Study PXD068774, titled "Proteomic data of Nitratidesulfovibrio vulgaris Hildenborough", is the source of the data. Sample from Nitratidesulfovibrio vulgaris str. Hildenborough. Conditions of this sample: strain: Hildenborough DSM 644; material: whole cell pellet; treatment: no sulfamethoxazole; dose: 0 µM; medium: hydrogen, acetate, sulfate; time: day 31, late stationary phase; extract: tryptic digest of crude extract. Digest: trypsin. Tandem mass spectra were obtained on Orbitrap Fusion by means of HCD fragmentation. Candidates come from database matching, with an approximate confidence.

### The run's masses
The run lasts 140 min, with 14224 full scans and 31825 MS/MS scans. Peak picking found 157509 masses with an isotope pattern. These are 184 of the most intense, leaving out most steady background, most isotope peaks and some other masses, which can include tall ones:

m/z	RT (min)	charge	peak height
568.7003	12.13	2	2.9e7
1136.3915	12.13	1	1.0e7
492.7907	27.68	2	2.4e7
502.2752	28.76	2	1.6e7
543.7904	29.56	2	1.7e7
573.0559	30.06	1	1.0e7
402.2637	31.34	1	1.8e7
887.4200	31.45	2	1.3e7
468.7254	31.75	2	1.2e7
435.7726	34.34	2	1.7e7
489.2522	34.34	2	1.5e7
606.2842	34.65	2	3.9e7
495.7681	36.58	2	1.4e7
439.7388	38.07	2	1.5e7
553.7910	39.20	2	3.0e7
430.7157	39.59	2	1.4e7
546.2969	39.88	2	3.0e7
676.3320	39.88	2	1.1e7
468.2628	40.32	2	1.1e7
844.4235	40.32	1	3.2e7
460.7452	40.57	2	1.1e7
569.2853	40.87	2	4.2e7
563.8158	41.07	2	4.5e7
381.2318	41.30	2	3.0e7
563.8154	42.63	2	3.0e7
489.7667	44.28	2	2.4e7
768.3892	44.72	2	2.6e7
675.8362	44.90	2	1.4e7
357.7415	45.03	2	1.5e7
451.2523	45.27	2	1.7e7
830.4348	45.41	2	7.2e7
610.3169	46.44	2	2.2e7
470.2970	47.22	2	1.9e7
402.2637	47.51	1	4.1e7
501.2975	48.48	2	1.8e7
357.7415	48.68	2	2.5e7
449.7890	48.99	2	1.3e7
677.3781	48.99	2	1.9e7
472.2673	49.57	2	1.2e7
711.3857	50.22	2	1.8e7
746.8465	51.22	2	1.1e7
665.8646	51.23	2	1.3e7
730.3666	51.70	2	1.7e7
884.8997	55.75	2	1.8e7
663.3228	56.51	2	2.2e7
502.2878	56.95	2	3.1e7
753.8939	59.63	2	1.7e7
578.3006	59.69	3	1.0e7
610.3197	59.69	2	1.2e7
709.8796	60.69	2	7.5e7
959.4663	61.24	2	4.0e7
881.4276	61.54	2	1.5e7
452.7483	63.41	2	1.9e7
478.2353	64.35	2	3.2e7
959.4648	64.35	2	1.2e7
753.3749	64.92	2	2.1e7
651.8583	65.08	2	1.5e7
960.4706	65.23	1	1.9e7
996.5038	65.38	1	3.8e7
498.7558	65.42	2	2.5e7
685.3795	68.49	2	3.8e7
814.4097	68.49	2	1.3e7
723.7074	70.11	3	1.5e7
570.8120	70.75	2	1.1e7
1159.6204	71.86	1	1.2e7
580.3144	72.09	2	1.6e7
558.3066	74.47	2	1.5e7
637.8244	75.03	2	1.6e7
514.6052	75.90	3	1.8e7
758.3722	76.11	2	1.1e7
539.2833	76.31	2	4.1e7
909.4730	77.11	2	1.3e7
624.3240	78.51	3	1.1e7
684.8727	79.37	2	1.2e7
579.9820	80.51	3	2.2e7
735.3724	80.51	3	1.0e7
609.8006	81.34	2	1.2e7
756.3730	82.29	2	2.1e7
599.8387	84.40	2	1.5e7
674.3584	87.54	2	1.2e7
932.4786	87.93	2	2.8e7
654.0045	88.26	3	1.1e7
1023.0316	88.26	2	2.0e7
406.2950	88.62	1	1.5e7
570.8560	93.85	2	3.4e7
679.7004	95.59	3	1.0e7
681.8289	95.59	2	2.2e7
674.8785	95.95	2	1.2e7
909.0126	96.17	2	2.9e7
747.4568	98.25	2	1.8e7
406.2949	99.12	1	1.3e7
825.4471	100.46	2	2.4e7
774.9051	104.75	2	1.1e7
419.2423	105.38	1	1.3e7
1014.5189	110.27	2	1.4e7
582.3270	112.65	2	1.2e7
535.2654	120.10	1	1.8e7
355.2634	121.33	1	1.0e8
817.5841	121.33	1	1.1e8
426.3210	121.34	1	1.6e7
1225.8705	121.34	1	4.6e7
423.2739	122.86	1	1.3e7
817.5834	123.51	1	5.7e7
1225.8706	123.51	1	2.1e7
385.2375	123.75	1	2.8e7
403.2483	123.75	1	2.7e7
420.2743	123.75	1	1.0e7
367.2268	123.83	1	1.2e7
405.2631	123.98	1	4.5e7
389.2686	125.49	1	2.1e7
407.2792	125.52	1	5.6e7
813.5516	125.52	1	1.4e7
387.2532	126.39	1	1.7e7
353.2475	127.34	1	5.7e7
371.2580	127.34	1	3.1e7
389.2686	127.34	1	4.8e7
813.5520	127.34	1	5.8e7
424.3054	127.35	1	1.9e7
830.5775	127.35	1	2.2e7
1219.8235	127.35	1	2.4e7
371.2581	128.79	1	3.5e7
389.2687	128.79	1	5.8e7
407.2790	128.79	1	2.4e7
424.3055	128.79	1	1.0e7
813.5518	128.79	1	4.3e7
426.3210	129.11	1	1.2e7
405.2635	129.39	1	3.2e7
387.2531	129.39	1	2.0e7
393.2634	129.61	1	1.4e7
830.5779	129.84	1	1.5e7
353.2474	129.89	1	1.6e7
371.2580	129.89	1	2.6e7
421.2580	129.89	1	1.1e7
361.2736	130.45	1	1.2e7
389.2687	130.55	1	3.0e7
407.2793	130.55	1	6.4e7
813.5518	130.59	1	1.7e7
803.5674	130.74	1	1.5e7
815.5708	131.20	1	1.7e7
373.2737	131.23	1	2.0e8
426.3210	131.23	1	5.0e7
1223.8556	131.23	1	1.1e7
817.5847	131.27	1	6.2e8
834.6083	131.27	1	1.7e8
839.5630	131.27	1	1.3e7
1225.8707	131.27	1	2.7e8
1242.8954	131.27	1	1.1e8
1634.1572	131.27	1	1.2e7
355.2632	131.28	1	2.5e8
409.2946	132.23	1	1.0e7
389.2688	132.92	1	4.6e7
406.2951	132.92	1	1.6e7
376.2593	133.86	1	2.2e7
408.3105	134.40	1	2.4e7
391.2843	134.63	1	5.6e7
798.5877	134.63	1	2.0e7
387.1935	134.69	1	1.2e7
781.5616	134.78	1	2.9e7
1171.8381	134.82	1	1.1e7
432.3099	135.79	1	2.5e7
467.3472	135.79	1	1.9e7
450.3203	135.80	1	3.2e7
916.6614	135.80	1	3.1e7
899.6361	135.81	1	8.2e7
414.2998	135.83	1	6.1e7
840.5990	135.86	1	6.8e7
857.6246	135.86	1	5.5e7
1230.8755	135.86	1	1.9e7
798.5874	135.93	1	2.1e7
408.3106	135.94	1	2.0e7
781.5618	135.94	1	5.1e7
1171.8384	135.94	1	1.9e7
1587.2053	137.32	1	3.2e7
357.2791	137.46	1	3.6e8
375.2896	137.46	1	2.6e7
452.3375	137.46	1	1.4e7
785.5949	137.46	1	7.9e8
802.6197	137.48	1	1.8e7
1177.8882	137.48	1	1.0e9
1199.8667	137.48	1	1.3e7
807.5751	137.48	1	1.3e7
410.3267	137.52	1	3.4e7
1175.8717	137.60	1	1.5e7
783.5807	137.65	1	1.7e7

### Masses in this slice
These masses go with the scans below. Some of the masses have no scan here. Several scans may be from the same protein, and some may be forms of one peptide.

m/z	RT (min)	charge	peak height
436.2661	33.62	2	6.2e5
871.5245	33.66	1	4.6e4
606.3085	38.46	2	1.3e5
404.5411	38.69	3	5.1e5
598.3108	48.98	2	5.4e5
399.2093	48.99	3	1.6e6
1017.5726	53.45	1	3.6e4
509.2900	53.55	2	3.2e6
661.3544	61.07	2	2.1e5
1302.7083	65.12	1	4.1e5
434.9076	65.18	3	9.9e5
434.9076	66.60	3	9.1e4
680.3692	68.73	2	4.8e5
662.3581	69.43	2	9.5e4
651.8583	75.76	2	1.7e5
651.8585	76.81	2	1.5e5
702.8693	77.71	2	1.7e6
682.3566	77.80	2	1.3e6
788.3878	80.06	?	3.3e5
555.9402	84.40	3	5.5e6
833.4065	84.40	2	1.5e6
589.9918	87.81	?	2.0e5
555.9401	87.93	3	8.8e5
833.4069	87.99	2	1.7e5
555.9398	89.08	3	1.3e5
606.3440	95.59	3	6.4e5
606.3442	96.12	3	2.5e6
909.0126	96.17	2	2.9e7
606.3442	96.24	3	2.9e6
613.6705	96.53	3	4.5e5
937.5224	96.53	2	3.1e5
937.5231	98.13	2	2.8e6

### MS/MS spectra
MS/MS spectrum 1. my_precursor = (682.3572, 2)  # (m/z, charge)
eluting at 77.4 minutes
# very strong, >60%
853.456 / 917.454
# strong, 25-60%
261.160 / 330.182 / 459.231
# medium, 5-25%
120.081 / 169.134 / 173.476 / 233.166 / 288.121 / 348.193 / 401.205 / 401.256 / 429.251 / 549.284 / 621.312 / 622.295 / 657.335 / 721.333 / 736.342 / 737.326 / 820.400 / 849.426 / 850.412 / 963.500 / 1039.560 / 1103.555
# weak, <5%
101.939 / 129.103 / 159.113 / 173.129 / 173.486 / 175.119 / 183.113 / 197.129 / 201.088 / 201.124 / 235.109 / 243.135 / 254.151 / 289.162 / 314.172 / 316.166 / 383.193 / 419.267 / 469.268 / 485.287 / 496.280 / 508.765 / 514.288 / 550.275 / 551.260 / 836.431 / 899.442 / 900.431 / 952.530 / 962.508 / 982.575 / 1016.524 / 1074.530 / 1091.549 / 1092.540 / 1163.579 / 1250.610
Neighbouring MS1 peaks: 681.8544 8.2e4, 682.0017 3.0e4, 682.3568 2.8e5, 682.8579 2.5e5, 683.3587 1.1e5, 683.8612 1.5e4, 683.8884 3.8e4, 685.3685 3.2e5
Fragment assignments: 120.081: immonium F | 169.134: internal VP-CO | 175.119: y1 | 197.129: internal VP | 233.166: a2 | 235.109: internal FS | 254.151: internal PVG | 261.160: b2 | 330.182: b3-H2O | 348.193: b3 | 429.251: b4-H2O | 459.231: y9^2 | 485.287: y5-CH4SO | 508.765: y10^2 | 549.284: y5 | 657.335: y7-CH4SO | 721.333: y7 | 820.400: y8 | 853.456: y9-CH4SO | 899.442: y9-H2O | 900.431: y9-NH3 | 917.454: y9 | 952.530: y10-CH4SO | 1016.524: y10 | 1039.560: y11-CH4SO | 1103.555: y11
Interpretation: IFSVPVGDAVM[Oxidation]GR
Probability correct: 99%
Other possibilities: none found

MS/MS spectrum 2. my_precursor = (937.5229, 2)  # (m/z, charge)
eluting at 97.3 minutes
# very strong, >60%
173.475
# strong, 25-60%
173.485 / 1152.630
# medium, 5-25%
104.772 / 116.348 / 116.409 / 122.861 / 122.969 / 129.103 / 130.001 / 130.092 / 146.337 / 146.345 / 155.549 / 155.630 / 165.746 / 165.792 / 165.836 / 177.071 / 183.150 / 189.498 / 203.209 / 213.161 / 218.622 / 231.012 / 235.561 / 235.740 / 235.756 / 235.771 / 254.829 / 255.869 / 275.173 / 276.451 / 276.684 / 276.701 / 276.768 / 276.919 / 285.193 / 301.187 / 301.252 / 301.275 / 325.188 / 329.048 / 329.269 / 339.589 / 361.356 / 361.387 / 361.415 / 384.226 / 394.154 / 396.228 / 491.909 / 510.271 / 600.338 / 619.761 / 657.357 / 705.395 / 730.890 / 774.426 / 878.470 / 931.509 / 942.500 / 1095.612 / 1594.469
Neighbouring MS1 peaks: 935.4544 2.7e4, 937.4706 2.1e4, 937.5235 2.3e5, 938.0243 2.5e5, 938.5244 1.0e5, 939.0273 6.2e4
Fragment assignments: none made
Interpretation: none found

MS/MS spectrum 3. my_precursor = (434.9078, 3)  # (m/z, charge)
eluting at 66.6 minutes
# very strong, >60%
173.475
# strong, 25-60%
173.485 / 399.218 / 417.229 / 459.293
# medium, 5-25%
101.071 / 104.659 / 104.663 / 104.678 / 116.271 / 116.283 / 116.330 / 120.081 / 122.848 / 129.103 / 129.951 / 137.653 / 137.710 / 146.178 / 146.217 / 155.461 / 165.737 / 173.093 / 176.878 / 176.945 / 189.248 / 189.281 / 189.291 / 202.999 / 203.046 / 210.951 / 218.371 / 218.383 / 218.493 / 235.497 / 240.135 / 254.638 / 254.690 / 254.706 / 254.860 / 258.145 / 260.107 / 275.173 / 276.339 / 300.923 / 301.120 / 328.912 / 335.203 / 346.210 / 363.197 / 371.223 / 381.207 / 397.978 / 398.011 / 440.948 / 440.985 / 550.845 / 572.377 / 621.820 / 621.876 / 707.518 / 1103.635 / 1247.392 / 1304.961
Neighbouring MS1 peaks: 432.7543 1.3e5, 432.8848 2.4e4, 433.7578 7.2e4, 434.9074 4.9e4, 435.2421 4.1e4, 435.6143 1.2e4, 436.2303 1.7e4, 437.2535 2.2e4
Fragment assignments: 101.071: immonium Q | 129.103: y1-H2O | 173.093: b2 | 258.145: y2-NH3 | 275.173: y2 | 346.210: y3 | 459.293: y4 | 572.377: y5
Interpretation: TAVC[Carbamidomethyl]IDAILAQK
Probability correct: 90%
Other possibilities: none found

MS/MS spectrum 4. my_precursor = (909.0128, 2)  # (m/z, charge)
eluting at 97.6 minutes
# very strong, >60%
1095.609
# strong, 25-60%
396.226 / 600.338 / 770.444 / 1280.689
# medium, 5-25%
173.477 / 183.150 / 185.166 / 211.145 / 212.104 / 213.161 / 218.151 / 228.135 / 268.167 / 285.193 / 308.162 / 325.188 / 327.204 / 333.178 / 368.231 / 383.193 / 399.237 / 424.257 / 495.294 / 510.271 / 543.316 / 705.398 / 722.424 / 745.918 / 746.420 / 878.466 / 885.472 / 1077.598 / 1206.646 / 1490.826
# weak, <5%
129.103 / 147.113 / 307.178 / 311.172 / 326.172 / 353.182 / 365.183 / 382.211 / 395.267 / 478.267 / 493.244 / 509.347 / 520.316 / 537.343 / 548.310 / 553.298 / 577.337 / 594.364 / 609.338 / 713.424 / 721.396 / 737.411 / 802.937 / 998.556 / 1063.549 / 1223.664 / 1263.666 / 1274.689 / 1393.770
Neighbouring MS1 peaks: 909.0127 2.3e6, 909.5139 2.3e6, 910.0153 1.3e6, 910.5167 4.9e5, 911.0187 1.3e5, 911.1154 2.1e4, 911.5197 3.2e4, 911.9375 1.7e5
Fragment assignments: 129.103: y1-H2O | 147.113: y1 | 183.150: internal PL-CO | 185.166: a2 | 211.145: internal PL | 212.104: internal NP | 213.161: b2 | 218.151: y2 | 228.135: internal LN | 268.167: internal PLG | 325.188: internal LNP | 326.172: internal PID | 327.204: b3 | 333.178: y3 | 382.211: internal NPLG | 383.193: internal PIDG | 396.226: internal PLGQ | 424.257: b4 | 509.347: a5 | 520.316: b5-NH3 | 537.343: b5 | 543.316: y5 | 548.310: y11^2 | 553.298: internal PIDGLG | 577.337: b6-NH3 | 594.364: b6 | 600.338: y6 | 705.398: b7-NH3 | 713.424: y7 | 722.424: b7 | 737.411: y15-NH3^2 | 745.918: y15^2 | 746.420: y15^2 iso1 | 770.444: y8 | 802.937: y16^2 | 885.472: y9 | 998.556: y10 | 1077.598: y11-H2O | 1095.609: y11 | 1206.646: y12-NH3 | 1223.664: y12 | 1263.666: y13-NH3 | 1280.689: y13 | 1393.770: y14 | 1490.826: y15
Interpretation: VLNPLGQPIDGLGPLDAK
Probability correct: 99%
Other possibilities: none found

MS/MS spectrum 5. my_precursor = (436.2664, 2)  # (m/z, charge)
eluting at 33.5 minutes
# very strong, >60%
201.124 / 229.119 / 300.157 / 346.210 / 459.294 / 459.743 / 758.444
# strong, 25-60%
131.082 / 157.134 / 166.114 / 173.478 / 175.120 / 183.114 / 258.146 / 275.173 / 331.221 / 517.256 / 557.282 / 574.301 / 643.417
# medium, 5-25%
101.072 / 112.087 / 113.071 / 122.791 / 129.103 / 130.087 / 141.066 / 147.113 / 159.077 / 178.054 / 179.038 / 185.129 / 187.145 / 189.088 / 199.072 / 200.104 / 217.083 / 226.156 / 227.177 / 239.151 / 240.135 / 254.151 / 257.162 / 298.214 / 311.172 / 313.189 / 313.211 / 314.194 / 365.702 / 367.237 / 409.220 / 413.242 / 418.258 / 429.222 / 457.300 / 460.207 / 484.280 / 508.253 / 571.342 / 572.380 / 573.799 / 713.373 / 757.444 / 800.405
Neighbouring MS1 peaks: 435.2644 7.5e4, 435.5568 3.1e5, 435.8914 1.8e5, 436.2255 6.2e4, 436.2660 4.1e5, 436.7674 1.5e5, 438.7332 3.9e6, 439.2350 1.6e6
Against scan 3, this peptide measures about 431.18 Da lighter. The peaks in common include scan 3's y2, y3, y4 and y5.
Fragment assignments: 101.072: immonium Q | 129.103: y1-H2O | 130.087: y1-NH3 | 147.113: y1 | 157.134: internal AI-CO | 185.129: internal AI | 200.104: internal AQ | 201.124: a2 | 227.177: internal IL | 229.119: b2 | 257.162: y2-H2O | 258.146: y2-NH3 | 275.173: y2 | 298.214: internal AIL | 300.157: b3 | 313.189: internal LAQ | 346.210: y3 | 413.242: b4 | 459.294: y4 | 572.380: y5 | 643.417: y6 | 758.444: y7
Interpretation: IDAILAQK
Probability correct: 99%
Other possibilities: none found

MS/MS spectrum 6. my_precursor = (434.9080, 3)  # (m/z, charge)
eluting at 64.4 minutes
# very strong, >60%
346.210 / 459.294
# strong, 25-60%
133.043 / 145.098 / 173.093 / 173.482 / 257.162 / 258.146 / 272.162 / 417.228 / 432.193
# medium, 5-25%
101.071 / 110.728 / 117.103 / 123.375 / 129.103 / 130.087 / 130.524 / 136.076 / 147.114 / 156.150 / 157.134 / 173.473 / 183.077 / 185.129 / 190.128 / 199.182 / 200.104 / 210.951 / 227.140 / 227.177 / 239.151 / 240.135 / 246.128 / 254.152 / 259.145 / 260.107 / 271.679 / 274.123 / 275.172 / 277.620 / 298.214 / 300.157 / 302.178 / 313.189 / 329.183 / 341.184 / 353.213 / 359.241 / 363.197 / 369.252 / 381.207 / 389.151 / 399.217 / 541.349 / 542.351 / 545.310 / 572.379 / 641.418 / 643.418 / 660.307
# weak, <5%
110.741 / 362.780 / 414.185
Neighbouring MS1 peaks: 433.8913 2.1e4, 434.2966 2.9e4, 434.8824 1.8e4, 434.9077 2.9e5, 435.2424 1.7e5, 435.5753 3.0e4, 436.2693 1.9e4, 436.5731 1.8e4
Same precursor as scan 3, but 2 min earlier. Shared peaks include that scan's b2, y2, y3, y4 and y5.
Fragment assignments: 101.071: immonium Q | 129.103: y1-H2O | 130.087: y1-NH3 | 133.043: immonium C(cam) | 145.098: a2 | 147.114: y1 | 157.134: internal AI-CO | 173.093: b2 | 185.129: internal AI | 199.182: internal IL-CO | 200.104: internal AQ | 227.177: internal IL | 246.128: internal C[Carbamidomethyl]I-CO | 254.152: b3-H2O | 257.162: y2-H2O | 258.146: y2-NH3 | 260.107: internal VC[Carbamidomethyl] | 272.162: b3 | 274.123: internal C[Carbamidomethyl]I | 275.172: y2 | 298.214: internal AIL | 300.157: internal IDA | 313.189: internal LAQ | 329.183: y3-NH3 | 346.210: y3 | 369.252: internal AILA | 389.151: internal C[Carbamidomethyl]ID | 414.185: b4-H2O | 432.193: b4 | 459.294: y4 | 572.379: y5 | 643.418: y6 | 660.307: b6
Interpretation: TAVC[Carbamidomethyl]IDAILAQK
Probability correct: 99%
Other possibilities: none found

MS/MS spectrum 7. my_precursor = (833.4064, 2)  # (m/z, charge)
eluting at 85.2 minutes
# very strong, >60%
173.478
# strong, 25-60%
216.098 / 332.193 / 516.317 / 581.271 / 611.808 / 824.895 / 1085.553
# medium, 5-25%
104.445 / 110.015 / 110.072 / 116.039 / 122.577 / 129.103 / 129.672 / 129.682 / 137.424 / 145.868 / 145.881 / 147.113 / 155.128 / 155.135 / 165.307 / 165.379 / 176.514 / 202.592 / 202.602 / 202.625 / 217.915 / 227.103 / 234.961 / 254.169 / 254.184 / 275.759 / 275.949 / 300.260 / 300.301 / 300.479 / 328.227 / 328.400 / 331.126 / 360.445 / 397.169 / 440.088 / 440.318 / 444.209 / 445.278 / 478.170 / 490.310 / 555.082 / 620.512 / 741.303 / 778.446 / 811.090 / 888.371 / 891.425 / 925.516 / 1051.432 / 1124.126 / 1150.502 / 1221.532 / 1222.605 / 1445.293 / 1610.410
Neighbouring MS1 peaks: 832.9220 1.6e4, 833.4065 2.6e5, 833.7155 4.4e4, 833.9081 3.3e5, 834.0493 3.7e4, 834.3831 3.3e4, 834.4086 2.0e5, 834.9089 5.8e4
Fragment assignments: 110.072: immonium H | 129.103: y1-H2O | 147.113: y1 | 216.098: b2 | 331.126: b3 | 332.193: y3 | 444.209: b4 | 445.278: y4 | 516.317: y5 | 581.271: b5 | 611.808: y10^2 | 741.303: b6 | 778.446: y7 | 824.895: prec-NH3^2 | 888.371: b7 | 925.516: y8 | 1051.432: b8 | 1085.553: y9 | 1150.502: b9 | 1221.532: b10 | 1222.605: y10
Interpretation: NTDIHC[Carbamidomethyl]FYVAIGQK
Probability correct: 99%
Other possibilities: none found

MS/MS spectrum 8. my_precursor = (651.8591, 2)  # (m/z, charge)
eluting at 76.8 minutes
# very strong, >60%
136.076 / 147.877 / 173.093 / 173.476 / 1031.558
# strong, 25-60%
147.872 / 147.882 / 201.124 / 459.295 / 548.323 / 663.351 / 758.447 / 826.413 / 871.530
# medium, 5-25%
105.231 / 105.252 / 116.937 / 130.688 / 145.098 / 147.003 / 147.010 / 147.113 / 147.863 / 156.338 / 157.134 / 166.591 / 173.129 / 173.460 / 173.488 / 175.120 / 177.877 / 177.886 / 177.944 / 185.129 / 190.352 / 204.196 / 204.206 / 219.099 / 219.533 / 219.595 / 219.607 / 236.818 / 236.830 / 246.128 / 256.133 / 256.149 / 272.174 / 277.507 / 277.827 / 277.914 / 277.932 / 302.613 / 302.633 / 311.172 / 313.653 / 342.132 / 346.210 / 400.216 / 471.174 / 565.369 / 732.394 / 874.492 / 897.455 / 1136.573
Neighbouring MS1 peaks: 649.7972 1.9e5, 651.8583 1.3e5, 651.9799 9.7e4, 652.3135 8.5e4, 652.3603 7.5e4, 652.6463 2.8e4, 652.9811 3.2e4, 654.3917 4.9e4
Same neutral mass as scan 6, at another charge, but 12 min later. Recurring here: scan 6's b2, y1, y3 and y4.
Fragment assignments: 145.098: a2 | 147.113: y1 | 173.093: b2 | 346.210: y3 | 459.295: y4 | 758.447: y7 | 826.413: b8-H2O | 871.530: y8 | 1031.558: y9
Interpretation: TAVC[Carbamidomethyl]IDAILAQK
Probability correct: 99%
Other possibilities: none found
Probably co-isolated: ALYPDEEPAAAYDYLPR/3 at m/z 651.98, with 175.120: y1 | 185.129: b2 | 272.174: y2 | 548.323: y4 | 663.351: y5 | 897.455: y7 | 1136.573: y10

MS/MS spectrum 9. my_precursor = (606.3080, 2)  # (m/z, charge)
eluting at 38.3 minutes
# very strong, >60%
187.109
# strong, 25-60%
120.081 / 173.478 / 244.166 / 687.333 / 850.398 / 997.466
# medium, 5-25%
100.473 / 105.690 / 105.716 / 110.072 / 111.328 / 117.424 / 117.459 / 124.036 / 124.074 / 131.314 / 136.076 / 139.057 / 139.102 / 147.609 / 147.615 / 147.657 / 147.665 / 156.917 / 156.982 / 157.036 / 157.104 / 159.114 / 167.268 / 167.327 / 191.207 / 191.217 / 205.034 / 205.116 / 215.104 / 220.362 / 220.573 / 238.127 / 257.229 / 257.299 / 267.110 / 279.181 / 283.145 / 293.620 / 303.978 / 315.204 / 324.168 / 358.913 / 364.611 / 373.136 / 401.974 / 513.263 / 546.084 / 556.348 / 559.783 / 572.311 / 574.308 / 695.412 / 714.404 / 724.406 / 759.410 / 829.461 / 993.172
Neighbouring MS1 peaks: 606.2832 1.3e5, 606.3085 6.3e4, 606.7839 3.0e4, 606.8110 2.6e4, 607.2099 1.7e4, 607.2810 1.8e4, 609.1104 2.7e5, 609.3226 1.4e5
Fragment assignments: 110.072: immonium H | 159.114: a2 | 187.109: b2 | 324.168: b3 | 513.263: y9^2 | 574.308: prec-CH4SO^2 | 695.412: y7-CH4SO | 759.410: y7
Interpretation: SVHEPM[Oxidation]PTGIK
Probability correct: 90%
Other possibilities: none found
Probably co-isolated: DVFYDEQAPK/2 at m/z 606.28, with 215.104: b2 | 244.166: y2 | 315.204: y3 | 687.333: y6 | 850.398: y7 | 997.466: y8

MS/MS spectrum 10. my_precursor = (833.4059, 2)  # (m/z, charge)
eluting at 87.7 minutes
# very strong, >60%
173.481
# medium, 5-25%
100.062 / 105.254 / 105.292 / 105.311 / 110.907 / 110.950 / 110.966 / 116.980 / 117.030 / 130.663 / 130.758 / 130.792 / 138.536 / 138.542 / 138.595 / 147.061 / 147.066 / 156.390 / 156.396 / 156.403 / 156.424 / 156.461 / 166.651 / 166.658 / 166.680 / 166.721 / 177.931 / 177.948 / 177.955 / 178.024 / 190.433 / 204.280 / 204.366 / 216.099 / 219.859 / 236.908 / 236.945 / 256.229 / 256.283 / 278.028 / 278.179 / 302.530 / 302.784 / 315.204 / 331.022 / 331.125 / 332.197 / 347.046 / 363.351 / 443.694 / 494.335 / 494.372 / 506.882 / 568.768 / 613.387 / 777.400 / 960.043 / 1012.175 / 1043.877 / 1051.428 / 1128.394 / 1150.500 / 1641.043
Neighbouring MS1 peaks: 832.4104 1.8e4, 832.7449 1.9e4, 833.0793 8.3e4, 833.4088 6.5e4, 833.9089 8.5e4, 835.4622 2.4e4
The same precursor as scan 7, but 2 min later. Shared peaks include that scan's b2, b3, b8, b9 and y3.
Fragment assignments: 216.099: b2 | 331.125: b3 | 332.197: y3 | 1051.428: b8 | 1150.500: b9
Interpretation: NTDIHC[Carbamidomethyl]FYVAIGQK
Probability correct: 90%
Other possibilities: none found

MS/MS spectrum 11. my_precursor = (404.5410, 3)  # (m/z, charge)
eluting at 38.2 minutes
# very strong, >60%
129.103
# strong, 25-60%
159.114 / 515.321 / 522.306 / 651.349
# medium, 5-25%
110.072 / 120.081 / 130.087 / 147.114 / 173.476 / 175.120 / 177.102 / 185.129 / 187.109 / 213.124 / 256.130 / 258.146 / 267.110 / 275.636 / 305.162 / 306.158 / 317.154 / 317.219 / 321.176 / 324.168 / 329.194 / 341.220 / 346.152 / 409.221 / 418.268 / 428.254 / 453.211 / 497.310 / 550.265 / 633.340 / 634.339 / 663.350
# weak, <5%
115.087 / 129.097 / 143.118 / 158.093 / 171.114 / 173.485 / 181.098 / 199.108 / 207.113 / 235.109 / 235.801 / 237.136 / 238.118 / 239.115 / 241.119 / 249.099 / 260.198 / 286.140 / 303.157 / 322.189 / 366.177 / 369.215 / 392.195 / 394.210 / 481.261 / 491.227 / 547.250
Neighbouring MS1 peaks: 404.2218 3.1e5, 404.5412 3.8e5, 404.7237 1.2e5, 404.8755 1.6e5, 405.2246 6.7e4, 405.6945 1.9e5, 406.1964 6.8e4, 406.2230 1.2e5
Fragment assignments: 110.072: immonium H | 129.103: y1-H2O | 130.087: y1-NH3 | 147.114: y1 | 159.114: y3^2 | 187.109: b2 | 238.118: internal PTG-H2O | 256.130: internal PTG | 260.198: y2 | 275.636: b5^2 | 306.158: b3-H2O | 317.219: y3 | 324.168: b3 | 366.177: internal VHE | 369.215: internal PTGI | 418.268: y4 | 453.211: b4 | 497.310: y5-H2O | 515.321: y5 | 550.265: b5
Interpretation: SVHEPM[Oxidation]PTGIK
Probability correct: 99%
Other possibilities: none found

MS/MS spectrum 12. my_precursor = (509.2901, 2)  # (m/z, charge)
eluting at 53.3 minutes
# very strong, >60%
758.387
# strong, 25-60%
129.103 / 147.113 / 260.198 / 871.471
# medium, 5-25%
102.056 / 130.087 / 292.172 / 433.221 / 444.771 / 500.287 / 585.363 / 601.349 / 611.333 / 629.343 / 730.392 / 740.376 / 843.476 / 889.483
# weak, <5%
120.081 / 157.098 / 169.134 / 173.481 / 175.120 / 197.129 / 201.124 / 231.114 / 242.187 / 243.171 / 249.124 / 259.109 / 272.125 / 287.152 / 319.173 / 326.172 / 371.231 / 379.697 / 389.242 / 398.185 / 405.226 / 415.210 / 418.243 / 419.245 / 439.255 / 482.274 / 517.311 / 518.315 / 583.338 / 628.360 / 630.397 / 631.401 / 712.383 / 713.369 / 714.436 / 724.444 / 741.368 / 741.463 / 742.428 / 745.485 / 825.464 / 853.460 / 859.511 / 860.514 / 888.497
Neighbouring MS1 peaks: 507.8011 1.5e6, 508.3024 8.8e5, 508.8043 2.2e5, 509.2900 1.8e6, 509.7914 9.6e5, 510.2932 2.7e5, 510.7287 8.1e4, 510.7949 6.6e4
Fragment assignments: 102.056: a1 | 120.081: immonium F | 129.103: y1-H2O | 130.087: y1-NH3 | 147.113: y1 | 169.134: internal PV-CO | 197.129: internal PV | 242.187: y2-H2O | 243.171: y2-NH3 | 249.124: a2 | 259.109: b2-H2O | 260.198: y2 | 326.172: internal PVE | 371.231: y3-H2O | 379.697: b6^2 | 389.242: y3 | 405.226: a3 | 415.210: b3-H2O | 433.221: b3 | 439.255: internal PVEL | 444.771: y7^2 | 482.274: internal RPVE | 500.287: prec-H2O^2 | 585.363: y5 | 601.349: a5 | 611.333: b5-H2O | 629.343: b5 | 724.444: y6-NH3 | 730.392: a6 | 740.376: b6-H2O | 741.463: y6 | 758.387: b6 | 843.476: a7 | 853.460: b7-H2O | 871.471: b7
Interpretation: EFRPVELK
Probability correct: 99%
Other possibilities: none found
Probably co-isolated: GVDLIVVGSR/2 at m/z 507.80, with 157.098: b2 | 175.120: y1 | 272.125: b3 | 319.173: y3 | 418.243: y4 | 517.311: y5 | 630.397: y6

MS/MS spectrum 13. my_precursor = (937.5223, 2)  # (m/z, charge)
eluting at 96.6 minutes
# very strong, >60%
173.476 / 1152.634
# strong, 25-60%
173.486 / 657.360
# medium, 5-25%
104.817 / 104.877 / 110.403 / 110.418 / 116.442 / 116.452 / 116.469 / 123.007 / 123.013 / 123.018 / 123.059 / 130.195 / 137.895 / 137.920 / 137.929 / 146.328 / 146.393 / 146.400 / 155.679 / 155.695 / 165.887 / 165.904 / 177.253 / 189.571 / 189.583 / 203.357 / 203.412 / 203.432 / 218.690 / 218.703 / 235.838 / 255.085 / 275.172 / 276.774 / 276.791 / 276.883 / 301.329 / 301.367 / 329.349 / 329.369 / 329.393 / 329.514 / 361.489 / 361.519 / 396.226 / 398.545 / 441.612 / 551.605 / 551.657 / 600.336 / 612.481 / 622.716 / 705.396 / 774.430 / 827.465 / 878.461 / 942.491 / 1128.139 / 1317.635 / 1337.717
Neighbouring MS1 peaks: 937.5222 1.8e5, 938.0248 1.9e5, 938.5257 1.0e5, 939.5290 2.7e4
Fragment assignments: 396.226: internal PLGQ | 600.336: y5 | 657.360: y6 | 705.396: b7-NH3 | 774.430: y15^2 | 827.465: y8 | 942.491: y9 | 1152.634: y11 | 1337.717: y13
Interpretation: VLNPLGQPIDGLGPLD[Carbamidomethyl]AK
Probability correct: 20%
Other possibilities: VLNPLGQPIDGLGPLDAK[Carbamidomethyl] - 10%
The site of the modification is ambiguous.

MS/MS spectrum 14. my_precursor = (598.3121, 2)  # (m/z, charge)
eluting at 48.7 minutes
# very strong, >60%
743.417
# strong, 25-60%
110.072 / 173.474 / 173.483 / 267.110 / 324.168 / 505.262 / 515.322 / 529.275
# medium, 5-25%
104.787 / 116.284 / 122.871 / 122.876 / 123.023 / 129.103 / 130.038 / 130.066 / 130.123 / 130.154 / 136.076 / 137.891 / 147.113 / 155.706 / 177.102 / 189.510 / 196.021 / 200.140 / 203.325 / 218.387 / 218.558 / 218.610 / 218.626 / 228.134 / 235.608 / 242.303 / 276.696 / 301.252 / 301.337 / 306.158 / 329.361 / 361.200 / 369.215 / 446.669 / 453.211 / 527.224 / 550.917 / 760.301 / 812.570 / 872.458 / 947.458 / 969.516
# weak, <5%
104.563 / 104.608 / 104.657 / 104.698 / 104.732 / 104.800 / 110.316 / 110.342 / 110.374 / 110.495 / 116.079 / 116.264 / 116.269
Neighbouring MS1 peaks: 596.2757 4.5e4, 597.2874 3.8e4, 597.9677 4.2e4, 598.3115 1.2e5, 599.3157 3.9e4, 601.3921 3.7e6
Compared with scan 11, the neutral mass is about 15.99 Da lighter. The peaks in common include that scan's b3, b4, y1 and y5.
Fragment assignments: 110.072: immonium H | 129.103: y1-H2O | 147.113: y1 | 306.158: b3-H2O | 324.168: b3 | 369.215: internal PTGI | 453.211: b4 | 505.262: y9^2 | 515.322: y5 | 743.417: y7 | 872.458: y8
Interpretation: SVHEPMPTGIK
Probability correct: 99%
Other possibilities: none found

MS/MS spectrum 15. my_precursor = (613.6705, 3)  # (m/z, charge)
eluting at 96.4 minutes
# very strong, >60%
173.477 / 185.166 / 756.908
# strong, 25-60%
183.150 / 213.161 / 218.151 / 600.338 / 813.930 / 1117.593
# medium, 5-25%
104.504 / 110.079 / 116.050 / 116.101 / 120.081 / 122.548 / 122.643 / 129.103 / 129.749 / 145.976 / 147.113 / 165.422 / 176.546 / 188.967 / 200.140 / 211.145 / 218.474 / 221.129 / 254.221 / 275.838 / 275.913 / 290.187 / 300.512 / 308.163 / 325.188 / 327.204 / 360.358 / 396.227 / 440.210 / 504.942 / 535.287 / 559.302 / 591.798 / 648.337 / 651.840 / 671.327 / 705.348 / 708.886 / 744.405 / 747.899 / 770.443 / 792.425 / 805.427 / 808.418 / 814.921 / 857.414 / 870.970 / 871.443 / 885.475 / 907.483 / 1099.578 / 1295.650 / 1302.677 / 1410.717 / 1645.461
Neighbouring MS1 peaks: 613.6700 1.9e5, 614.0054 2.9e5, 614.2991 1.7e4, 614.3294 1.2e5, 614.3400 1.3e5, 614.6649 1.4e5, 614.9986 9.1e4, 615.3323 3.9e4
Fragment assignments: 129.103: y1-H2O | 147.113: y1 | 183.150: internal PL-CO | 185.166: a2 | 200.140: y2-H2O | 211.145: internal PL | 213.161: b2 | 218.151: y2 | 325.188: internal LNP | 327.204: b3 | 396.227: internal PLGQ | 504.942: y15^3 | 559.302: y11^2 | 600.338: y6 | 651.840: y13^2 | 747.899: y15-H2O^2 | 756.908: y15^2 | 770.443: y8 | 813.930: y16^2 | 1099.578: y11-H2O | 1117.593: y11 | 1302.677: y13
Interpretation: VLNPLGQPIDGLGPLDAK with a sodium ion in place of a proton (+21.982 Da); the site is not settled
Probability correct: 40%
Other possibilities: none found

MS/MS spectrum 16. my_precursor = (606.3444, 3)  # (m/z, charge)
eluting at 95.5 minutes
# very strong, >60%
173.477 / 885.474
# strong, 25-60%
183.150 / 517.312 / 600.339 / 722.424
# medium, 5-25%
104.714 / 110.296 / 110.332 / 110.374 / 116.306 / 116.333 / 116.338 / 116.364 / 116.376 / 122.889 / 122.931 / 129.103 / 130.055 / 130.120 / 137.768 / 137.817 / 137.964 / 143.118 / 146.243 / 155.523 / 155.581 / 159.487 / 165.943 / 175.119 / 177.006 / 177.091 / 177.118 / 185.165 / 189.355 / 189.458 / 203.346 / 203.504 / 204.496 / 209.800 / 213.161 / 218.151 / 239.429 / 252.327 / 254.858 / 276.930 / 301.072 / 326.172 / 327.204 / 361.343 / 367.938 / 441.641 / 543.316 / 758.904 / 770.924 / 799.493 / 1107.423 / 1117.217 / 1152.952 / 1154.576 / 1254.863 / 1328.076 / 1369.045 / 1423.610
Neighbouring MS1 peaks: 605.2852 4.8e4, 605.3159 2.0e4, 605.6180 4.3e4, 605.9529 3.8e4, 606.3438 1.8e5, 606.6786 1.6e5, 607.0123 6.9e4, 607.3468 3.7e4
Same neutral mass as scan 4, in a different charge state, but 2 min earlier. The peaks in common include scan 4's b2, b3, b7, y2, y5, y6 and y9.
Fragment assignments: 129.103: y1-H2O | 185.165: a2 | 213.161: b2 | 218.151: y2 | 326.172: internal PID | 327.204: b3 | 543.316: y5 | 600.339: y6 | 722.424: b7 | 885.474: y9
Interpretation: VLNPLGQPIDGLGPLDAK
Probability correct: 90%
Other possibilities: none found

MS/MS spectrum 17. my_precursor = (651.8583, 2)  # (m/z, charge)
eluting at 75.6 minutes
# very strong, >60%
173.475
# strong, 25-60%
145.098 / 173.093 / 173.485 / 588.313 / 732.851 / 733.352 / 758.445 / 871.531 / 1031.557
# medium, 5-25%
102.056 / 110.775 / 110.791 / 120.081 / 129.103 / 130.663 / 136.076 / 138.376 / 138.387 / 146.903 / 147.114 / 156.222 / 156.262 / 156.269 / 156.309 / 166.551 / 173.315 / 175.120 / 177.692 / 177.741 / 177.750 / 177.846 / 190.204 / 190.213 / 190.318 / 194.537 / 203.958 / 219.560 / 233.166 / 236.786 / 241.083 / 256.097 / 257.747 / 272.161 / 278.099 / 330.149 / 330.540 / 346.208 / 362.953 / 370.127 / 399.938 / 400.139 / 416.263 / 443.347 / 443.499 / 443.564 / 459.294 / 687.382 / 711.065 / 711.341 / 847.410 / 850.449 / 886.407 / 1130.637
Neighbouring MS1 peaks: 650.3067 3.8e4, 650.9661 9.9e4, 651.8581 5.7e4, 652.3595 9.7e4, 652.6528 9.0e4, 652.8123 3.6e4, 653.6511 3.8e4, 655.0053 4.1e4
Same neutral mass as scan 6, at another charge, but 11 min later. Shared peaks include scan 6's b2, b3, y1, y3 and y4.
Fragment assignments: 129.103: y1-H2O | 145.098: a2 | 147.114: y1 | 173.093: b2 | 272.161: b3 | 346.208: y3 | 459.294: y4 | 758.445: y7 | 871.531: y8 | 1031.557: y9 | 1130.637: y10
Interpretation: TAVC[Carbamidomethyl]IDAILAQK
Probability correct: 99%
Other possibilities: none found

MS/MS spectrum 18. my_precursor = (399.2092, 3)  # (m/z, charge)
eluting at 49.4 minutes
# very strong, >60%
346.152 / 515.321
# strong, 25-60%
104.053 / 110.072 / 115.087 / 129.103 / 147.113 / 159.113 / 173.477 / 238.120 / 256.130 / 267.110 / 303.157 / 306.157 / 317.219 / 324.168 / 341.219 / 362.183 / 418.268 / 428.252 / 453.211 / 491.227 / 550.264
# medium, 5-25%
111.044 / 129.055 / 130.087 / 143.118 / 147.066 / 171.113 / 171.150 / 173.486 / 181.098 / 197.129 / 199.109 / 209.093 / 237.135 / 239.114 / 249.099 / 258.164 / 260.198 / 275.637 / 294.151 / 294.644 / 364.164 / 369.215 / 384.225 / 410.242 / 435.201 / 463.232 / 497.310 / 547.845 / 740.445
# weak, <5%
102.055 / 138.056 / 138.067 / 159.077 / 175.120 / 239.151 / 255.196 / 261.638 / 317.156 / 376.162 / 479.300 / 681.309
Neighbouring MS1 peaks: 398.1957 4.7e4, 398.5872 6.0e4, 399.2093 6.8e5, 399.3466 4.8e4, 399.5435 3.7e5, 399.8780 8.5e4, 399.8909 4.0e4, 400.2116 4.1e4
The same neutral mass as scan 14, in a different charge state. Shared peaks include that scan's b3, b4, y1 and y5.
Fragment assignments: 102.055: immonium E | 104.053: immonium M | 110.072: immonium H | 129.103: y1-H2O | 130.087: y1-NH3 | 143.118: internal GI-CO | 147.113: y1 | 159.077: internal TG | 159.113: y3^2 | 171.113: internal GI | 181.098: internal PT-H2O | 199.109: internal PT | 237.135: internal VH | 238.120: internal PTG-H2O | 239.114: internal HE-CO | 249.099: internal HE-H2O | 256.130: internal PTG | 258.164: y5^2 | 260.198: y2 | 267.110: internal HE | 275.637: b5^2 | 306.157: b3-H2O | 317.219: y3 | 324.168: b3 | 346.152: internal HEP-H2O | 364.164: internal HEP | 369.215: internal PTGI | 418.268: y4 | 435.201: b4-H2O | 453.211: b4 | 463.232: internal VHEP | 497.310: y5-H2O | 515.321: y5 | 550.264: b5 | 681.309: b6
Interpretation: SVHEPMPTGIK
Probability correct: 99%
Other possibilities: none found

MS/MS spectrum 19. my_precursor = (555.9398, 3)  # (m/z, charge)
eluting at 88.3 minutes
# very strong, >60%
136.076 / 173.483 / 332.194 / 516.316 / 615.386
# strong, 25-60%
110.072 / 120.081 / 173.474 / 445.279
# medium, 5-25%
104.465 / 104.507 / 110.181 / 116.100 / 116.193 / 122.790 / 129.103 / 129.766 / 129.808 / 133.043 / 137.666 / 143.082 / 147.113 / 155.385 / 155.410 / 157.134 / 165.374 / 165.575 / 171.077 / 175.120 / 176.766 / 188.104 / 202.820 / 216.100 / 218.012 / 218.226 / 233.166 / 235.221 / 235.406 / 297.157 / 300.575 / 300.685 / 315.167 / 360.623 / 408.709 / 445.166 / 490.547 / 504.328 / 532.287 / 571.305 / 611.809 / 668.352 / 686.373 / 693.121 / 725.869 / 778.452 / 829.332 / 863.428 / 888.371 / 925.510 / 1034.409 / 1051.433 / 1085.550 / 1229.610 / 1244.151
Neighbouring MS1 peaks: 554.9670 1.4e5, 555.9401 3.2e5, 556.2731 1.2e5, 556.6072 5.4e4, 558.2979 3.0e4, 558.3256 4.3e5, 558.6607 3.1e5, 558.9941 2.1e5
Same neutral mass as scan 10, in a different charge state. Shared peaks include scan 10's b2, b8 and y3.
Fragment assignments: 110.072: immonium H | 120.081: immonium F | 129.103: y1-H2O | 133.043: immonium C(cam) | 136.076: immonium Y | 147.113: y1 | 188.104: a2 | 216.100: b2 | 315.167: y3-NH3 | 332.194: y3 | 445.166: internal HC[Carbamidomethyl]F | 445.279: y4 | 516.316: y5 | 611.809: y10^2 | 615.386: y6 | 668.352: y11^2 | 725.869: y12^2 | 778.452: y7 | 888.371: b7 | 925.510: y8 | 1034.409: b8-NH3 | 1051.433: b8 | 1085.550: y9
Interpretation: NTDIHC[Carbamidomethyl]FYVAIGQK
Probability correct: 99%
Other possibilities: none found

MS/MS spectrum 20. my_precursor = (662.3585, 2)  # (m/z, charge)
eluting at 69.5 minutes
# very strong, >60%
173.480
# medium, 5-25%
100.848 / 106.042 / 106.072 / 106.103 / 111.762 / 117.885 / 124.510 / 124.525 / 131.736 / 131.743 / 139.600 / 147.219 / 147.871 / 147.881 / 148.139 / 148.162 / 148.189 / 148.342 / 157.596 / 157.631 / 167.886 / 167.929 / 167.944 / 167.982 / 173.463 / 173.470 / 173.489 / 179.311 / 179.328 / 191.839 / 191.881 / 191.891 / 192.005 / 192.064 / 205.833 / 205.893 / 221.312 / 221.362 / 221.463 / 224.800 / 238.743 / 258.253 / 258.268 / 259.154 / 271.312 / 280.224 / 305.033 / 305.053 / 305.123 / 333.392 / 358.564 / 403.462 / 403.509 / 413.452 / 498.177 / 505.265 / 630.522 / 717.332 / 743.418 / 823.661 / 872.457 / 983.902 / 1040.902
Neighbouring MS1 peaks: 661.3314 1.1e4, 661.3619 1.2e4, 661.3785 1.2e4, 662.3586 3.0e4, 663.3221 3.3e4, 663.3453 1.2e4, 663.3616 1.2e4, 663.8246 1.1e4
Compared with scan 14, this peptide measures about 128.09 Da heavier. Recurring here: that scan's y7, y8 and y9^2.
Fragment assignments: 505.265: y9^2 | 743.418: y7 | 872.457: y8
Interpretation: KSVHEPMPTGIK
Probability correct: 90%
Other possibilities: none found

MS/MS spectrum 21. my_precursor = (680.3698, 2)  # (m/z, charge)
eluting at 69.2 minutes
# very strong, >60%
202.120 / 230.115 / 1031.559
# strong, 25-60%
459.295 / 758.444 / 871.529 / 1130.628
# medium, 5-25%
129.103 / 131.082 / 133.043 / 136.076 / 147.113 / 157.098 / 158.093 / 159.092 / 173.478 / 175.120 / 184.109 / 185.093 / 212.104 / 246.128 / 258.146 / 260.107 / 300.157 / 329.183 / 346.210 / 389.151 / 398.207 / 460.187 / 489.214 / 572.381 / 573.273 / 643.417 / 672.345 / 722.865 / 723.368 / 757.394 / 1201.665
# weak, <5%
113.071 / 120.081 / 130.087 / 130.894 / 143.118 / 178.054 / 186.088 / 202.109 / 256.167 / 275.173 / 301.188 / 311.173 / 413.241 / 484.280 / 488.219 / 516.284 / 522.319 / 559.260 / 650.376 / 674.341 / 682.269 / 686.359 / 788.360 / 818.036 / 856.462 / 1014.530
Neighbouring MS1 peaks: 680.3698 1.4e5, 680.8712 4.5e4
Against scan 8, this peptide measures about 57.02 Da heavier. Shared peaks include scan 8's y1, y3, y4, y7, y8 and y9. Shifted by that mass: that scan's b2 to 230.115.
Fragment assignments: 129.103: y1-H2O | 130.087: y1-NH3 | 131.082: a1 | 133.043: immonium C(cam) | 147.113: y1 | 202.120: a2 | 212.104: b2-H2O | 230.115: b2 | 258.146: y2-NH3 | 260.107: internal VC[Carbamidomethyl] | 275.173: y2 | 300.157: internal IDA | 301.188: a3 | 311.173: b3-H2O | 329.183: b3 | 346.210: y3 | 389.151: internal C[Carbamidomethyl]ID | 413.241: internal IDAI | 459.295: y4 | 460.187: internal C[Carbamidomethyl]IDA | 488.219: internal VC[Carbamidomethyl]ID | 489.214: b4 | 516.284: y9^2 | 572.381: y5 | 643.417: y6 | 758.444: y7 | 788.360: b7 | 871.529: y8 | 1014.530: b9 | 1031.559: y9 | 1130.628: y10 | 1201.665: y11
Interpretation: [Carbamidomethyl]-TAVC[Carbamidomethyl]IDAILAQK
Probability correct: 75%
Other possibilities: none found

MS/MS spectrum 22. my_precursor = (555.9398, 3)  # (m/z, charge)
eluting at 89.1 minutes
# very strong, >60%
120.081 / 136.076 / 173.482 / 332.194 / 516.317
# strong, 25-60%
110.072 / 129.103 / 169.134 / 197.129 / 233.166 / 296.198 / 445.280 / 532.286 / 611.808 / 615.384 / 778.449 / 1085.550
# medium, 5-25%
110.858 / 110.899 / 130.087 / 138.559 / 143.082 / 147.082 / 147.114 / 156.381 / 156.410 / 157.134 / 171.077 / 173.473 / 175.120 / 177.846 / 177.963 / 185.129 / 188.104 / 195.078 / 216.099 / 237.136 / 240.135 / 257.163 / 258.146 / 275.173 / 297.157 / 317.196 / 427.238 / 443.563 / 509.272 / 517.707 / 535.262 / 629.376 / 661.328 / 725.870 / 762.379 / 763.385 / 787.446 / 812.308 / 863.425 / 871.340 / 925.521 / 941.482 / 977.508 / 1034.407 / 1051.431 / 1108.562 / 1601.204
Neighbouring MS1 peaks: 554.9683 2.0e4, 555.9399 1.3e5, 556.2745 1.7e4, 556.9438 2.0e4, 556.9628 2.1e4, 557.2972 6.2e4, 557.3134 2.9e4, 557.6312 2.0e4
The same precursor as scan 19. Recurring here: scan 19's y4, y5, y6, y7, y8, y9, y10^2 and y12^2.
Fragment assignments: 110.072: immonium H | 120.081: immonium F | 129.103: y1-H2O | 130.087: y1-NH3 | 136.076: immonium Y | 147.114: y1 | 157.134: internal AI-CO | 185.129: internal AI | 188.104: a2 | 216.099: b2 | 257.163: y2-H2O | 258.146: y2-NH3 | 275.173: y2 | 332.194: y3 | 445.280: y4 | 516.317: y5 | 517.707: b8-NH3^2 | 611.808: y10^2 | 615.384: y6 | 725.870: y12^2 | 778.449: y7 | 871.340: b7-NH3 | 925.521: y8 | 1034.407: b8-NH3 | 1051.431: b8 | 1085.550: y9
Interpretation: NTDIHC[Carbamidomethyl]FYVAIGQK
Probability correct: 99%
Other possibilities: none found
Probably co-isolated: FIPVVMLTTESQAAR/3 at m/z 554.97, with 175.120: y1 | 317.196: y3 | 532.286: y5 | 661.328: y6 | 762.379: y7 | 863.425: y8

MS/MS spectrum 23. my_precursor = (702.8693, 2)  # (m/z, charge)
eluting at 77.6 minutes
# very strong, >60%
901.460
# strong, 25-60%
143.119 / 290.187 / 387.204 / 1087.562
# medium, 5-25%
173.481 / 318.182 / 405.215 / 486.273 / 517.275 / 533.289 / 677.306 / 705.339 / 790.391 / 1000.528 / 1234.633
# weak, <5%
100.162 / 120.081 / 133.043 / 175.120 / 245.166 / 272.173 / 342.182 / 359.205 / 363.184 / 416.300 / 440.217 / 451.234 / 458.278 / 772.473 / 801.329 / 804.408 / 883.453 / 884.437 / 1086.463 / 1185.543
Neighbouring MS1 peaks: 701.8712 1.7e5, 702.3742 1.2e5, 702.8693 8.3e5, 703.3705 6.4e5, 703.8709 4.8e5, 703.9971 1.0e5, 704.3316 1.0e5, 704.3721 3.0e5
Fragment assignments: 120.081: immonium F | 143.119: a1 | 175.120: y1 | 290.187: a2 | 318.182: b2 | 363.184: y3 | 387.204: b3-H2O | 405.215: b3 | 440.217: internal PVGDA | 451.234: y9^2 | 486.273: b4-H2O | 533.289: y5 | 705.339: y7 | 804.408: y8 | 883.453: y9-H2O | 884.437: y9-NH3 | 901.460: y9 | 1000.528: y10 | 1087.562: y11 | 1234.633: y12
Interpretation: [Carbamidomethyl]-IFSVPVGDAVMGR
Probability correct: 90%
Other possibilities: none found

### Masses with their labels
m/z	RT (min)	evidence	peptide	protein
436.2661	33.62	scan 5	IDAILAQK	atpA
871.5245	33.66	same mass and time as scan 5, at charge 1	IDAILAQK	atpA
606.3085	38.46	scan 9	SVHEPM[Oxidation]PTGIK	atpA
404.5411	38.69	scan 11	SVHEPM[Oxidation]PTGIK	atpA
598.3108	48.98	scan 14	SVHEPMPTGIK	atpA
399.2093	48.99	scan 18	SVHEPMPTGIK	atpA
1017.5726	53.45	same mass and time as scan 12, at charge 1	EFRPVELK	atpA
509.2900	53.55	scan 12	EFRPVELK	atpA
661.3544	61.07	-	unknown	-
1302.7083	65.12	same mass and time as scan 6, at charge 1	TAVC[Carbamidomethyl]IDAILAQK	atpA
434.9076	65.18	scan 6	TAVC[Carbamidomethyl]IDAILAQK	atpA
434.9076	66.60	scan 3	TAVC[Carbamidomethyl]IDAILAQK	atpA
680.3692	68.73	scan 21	[Carbamidomethyl]-TAVC[Carbamidomethyl]IDAILAQK (uncertain)	atpA, if the peptide is right
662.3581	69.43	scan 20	KSVHEPMPTGIK	atpA
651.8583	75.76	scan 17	TAVC[Carbamidomethyl]IDAILAQK	atpA
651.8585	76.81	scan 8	TAVC[Carbamidomethyl]IDAILAQK	atpA
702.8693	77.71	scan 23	[Carbamidomethyl]-IFSVPVGDAVMGR	atpA
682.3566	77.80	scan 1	IFSVPVGDAVM[Oxidation]GR	atpA
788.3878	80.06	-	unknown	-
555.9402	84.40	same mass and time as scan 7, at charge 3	NTDIHC[Carbamidomethyl]FYVAIGQK	atpA
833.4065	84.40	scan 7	NTDIHC[Carbamidomethyl]FYVAIGQK	atpA
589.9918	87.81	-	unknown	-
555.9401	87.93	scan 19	NTDIHC[Carbamidomethyl]FYVAIGQK	atpA
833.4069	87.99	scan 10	NTDIHC[Carbamidomethyl]FYVAIGQK	atpA
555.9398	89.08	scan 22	NTDIHC[Carbamidomethyl]FYVAIGQK	atpA
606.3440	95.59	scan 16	VLNPLGQPIDGLGPLDAK	atpA
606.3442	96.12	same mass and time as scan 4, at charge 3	VLNPLGQPIDGLGPLDAK	atpA
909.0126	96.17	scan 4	VLNPLGQPIDGLGPLDAK	atpA
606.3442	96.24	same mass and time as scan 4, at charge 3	VLNPLGQPIDGLGPLDAK	atpA
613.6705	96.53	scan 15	VLNPLGQPIDGLGPLDAK with a sodium ion in place of a proton (+21.982 Da); the site is not settled (only a guess)	atpA, if the peptide is right
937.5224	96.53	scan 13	VLNPLGQPIDGLGPLD[Carbamidomethyl]AK (only a guess)	atpA, if the peptide is right
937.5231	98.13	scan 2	unknown	-

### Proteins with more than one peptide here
- Scans 1, 3, 4, 5, 6, 7, 8, 9, 10, 11, 12, 14, 16, 17, 18, 19, 20, 22 and 23: 8 peptides of ATP synthase subunit alpha (atpA, Q72E02). These scans cover residues 94-132, 140-151 and 176-201 of its 502 residues. Scans 13, 15 and 21 may belong here too.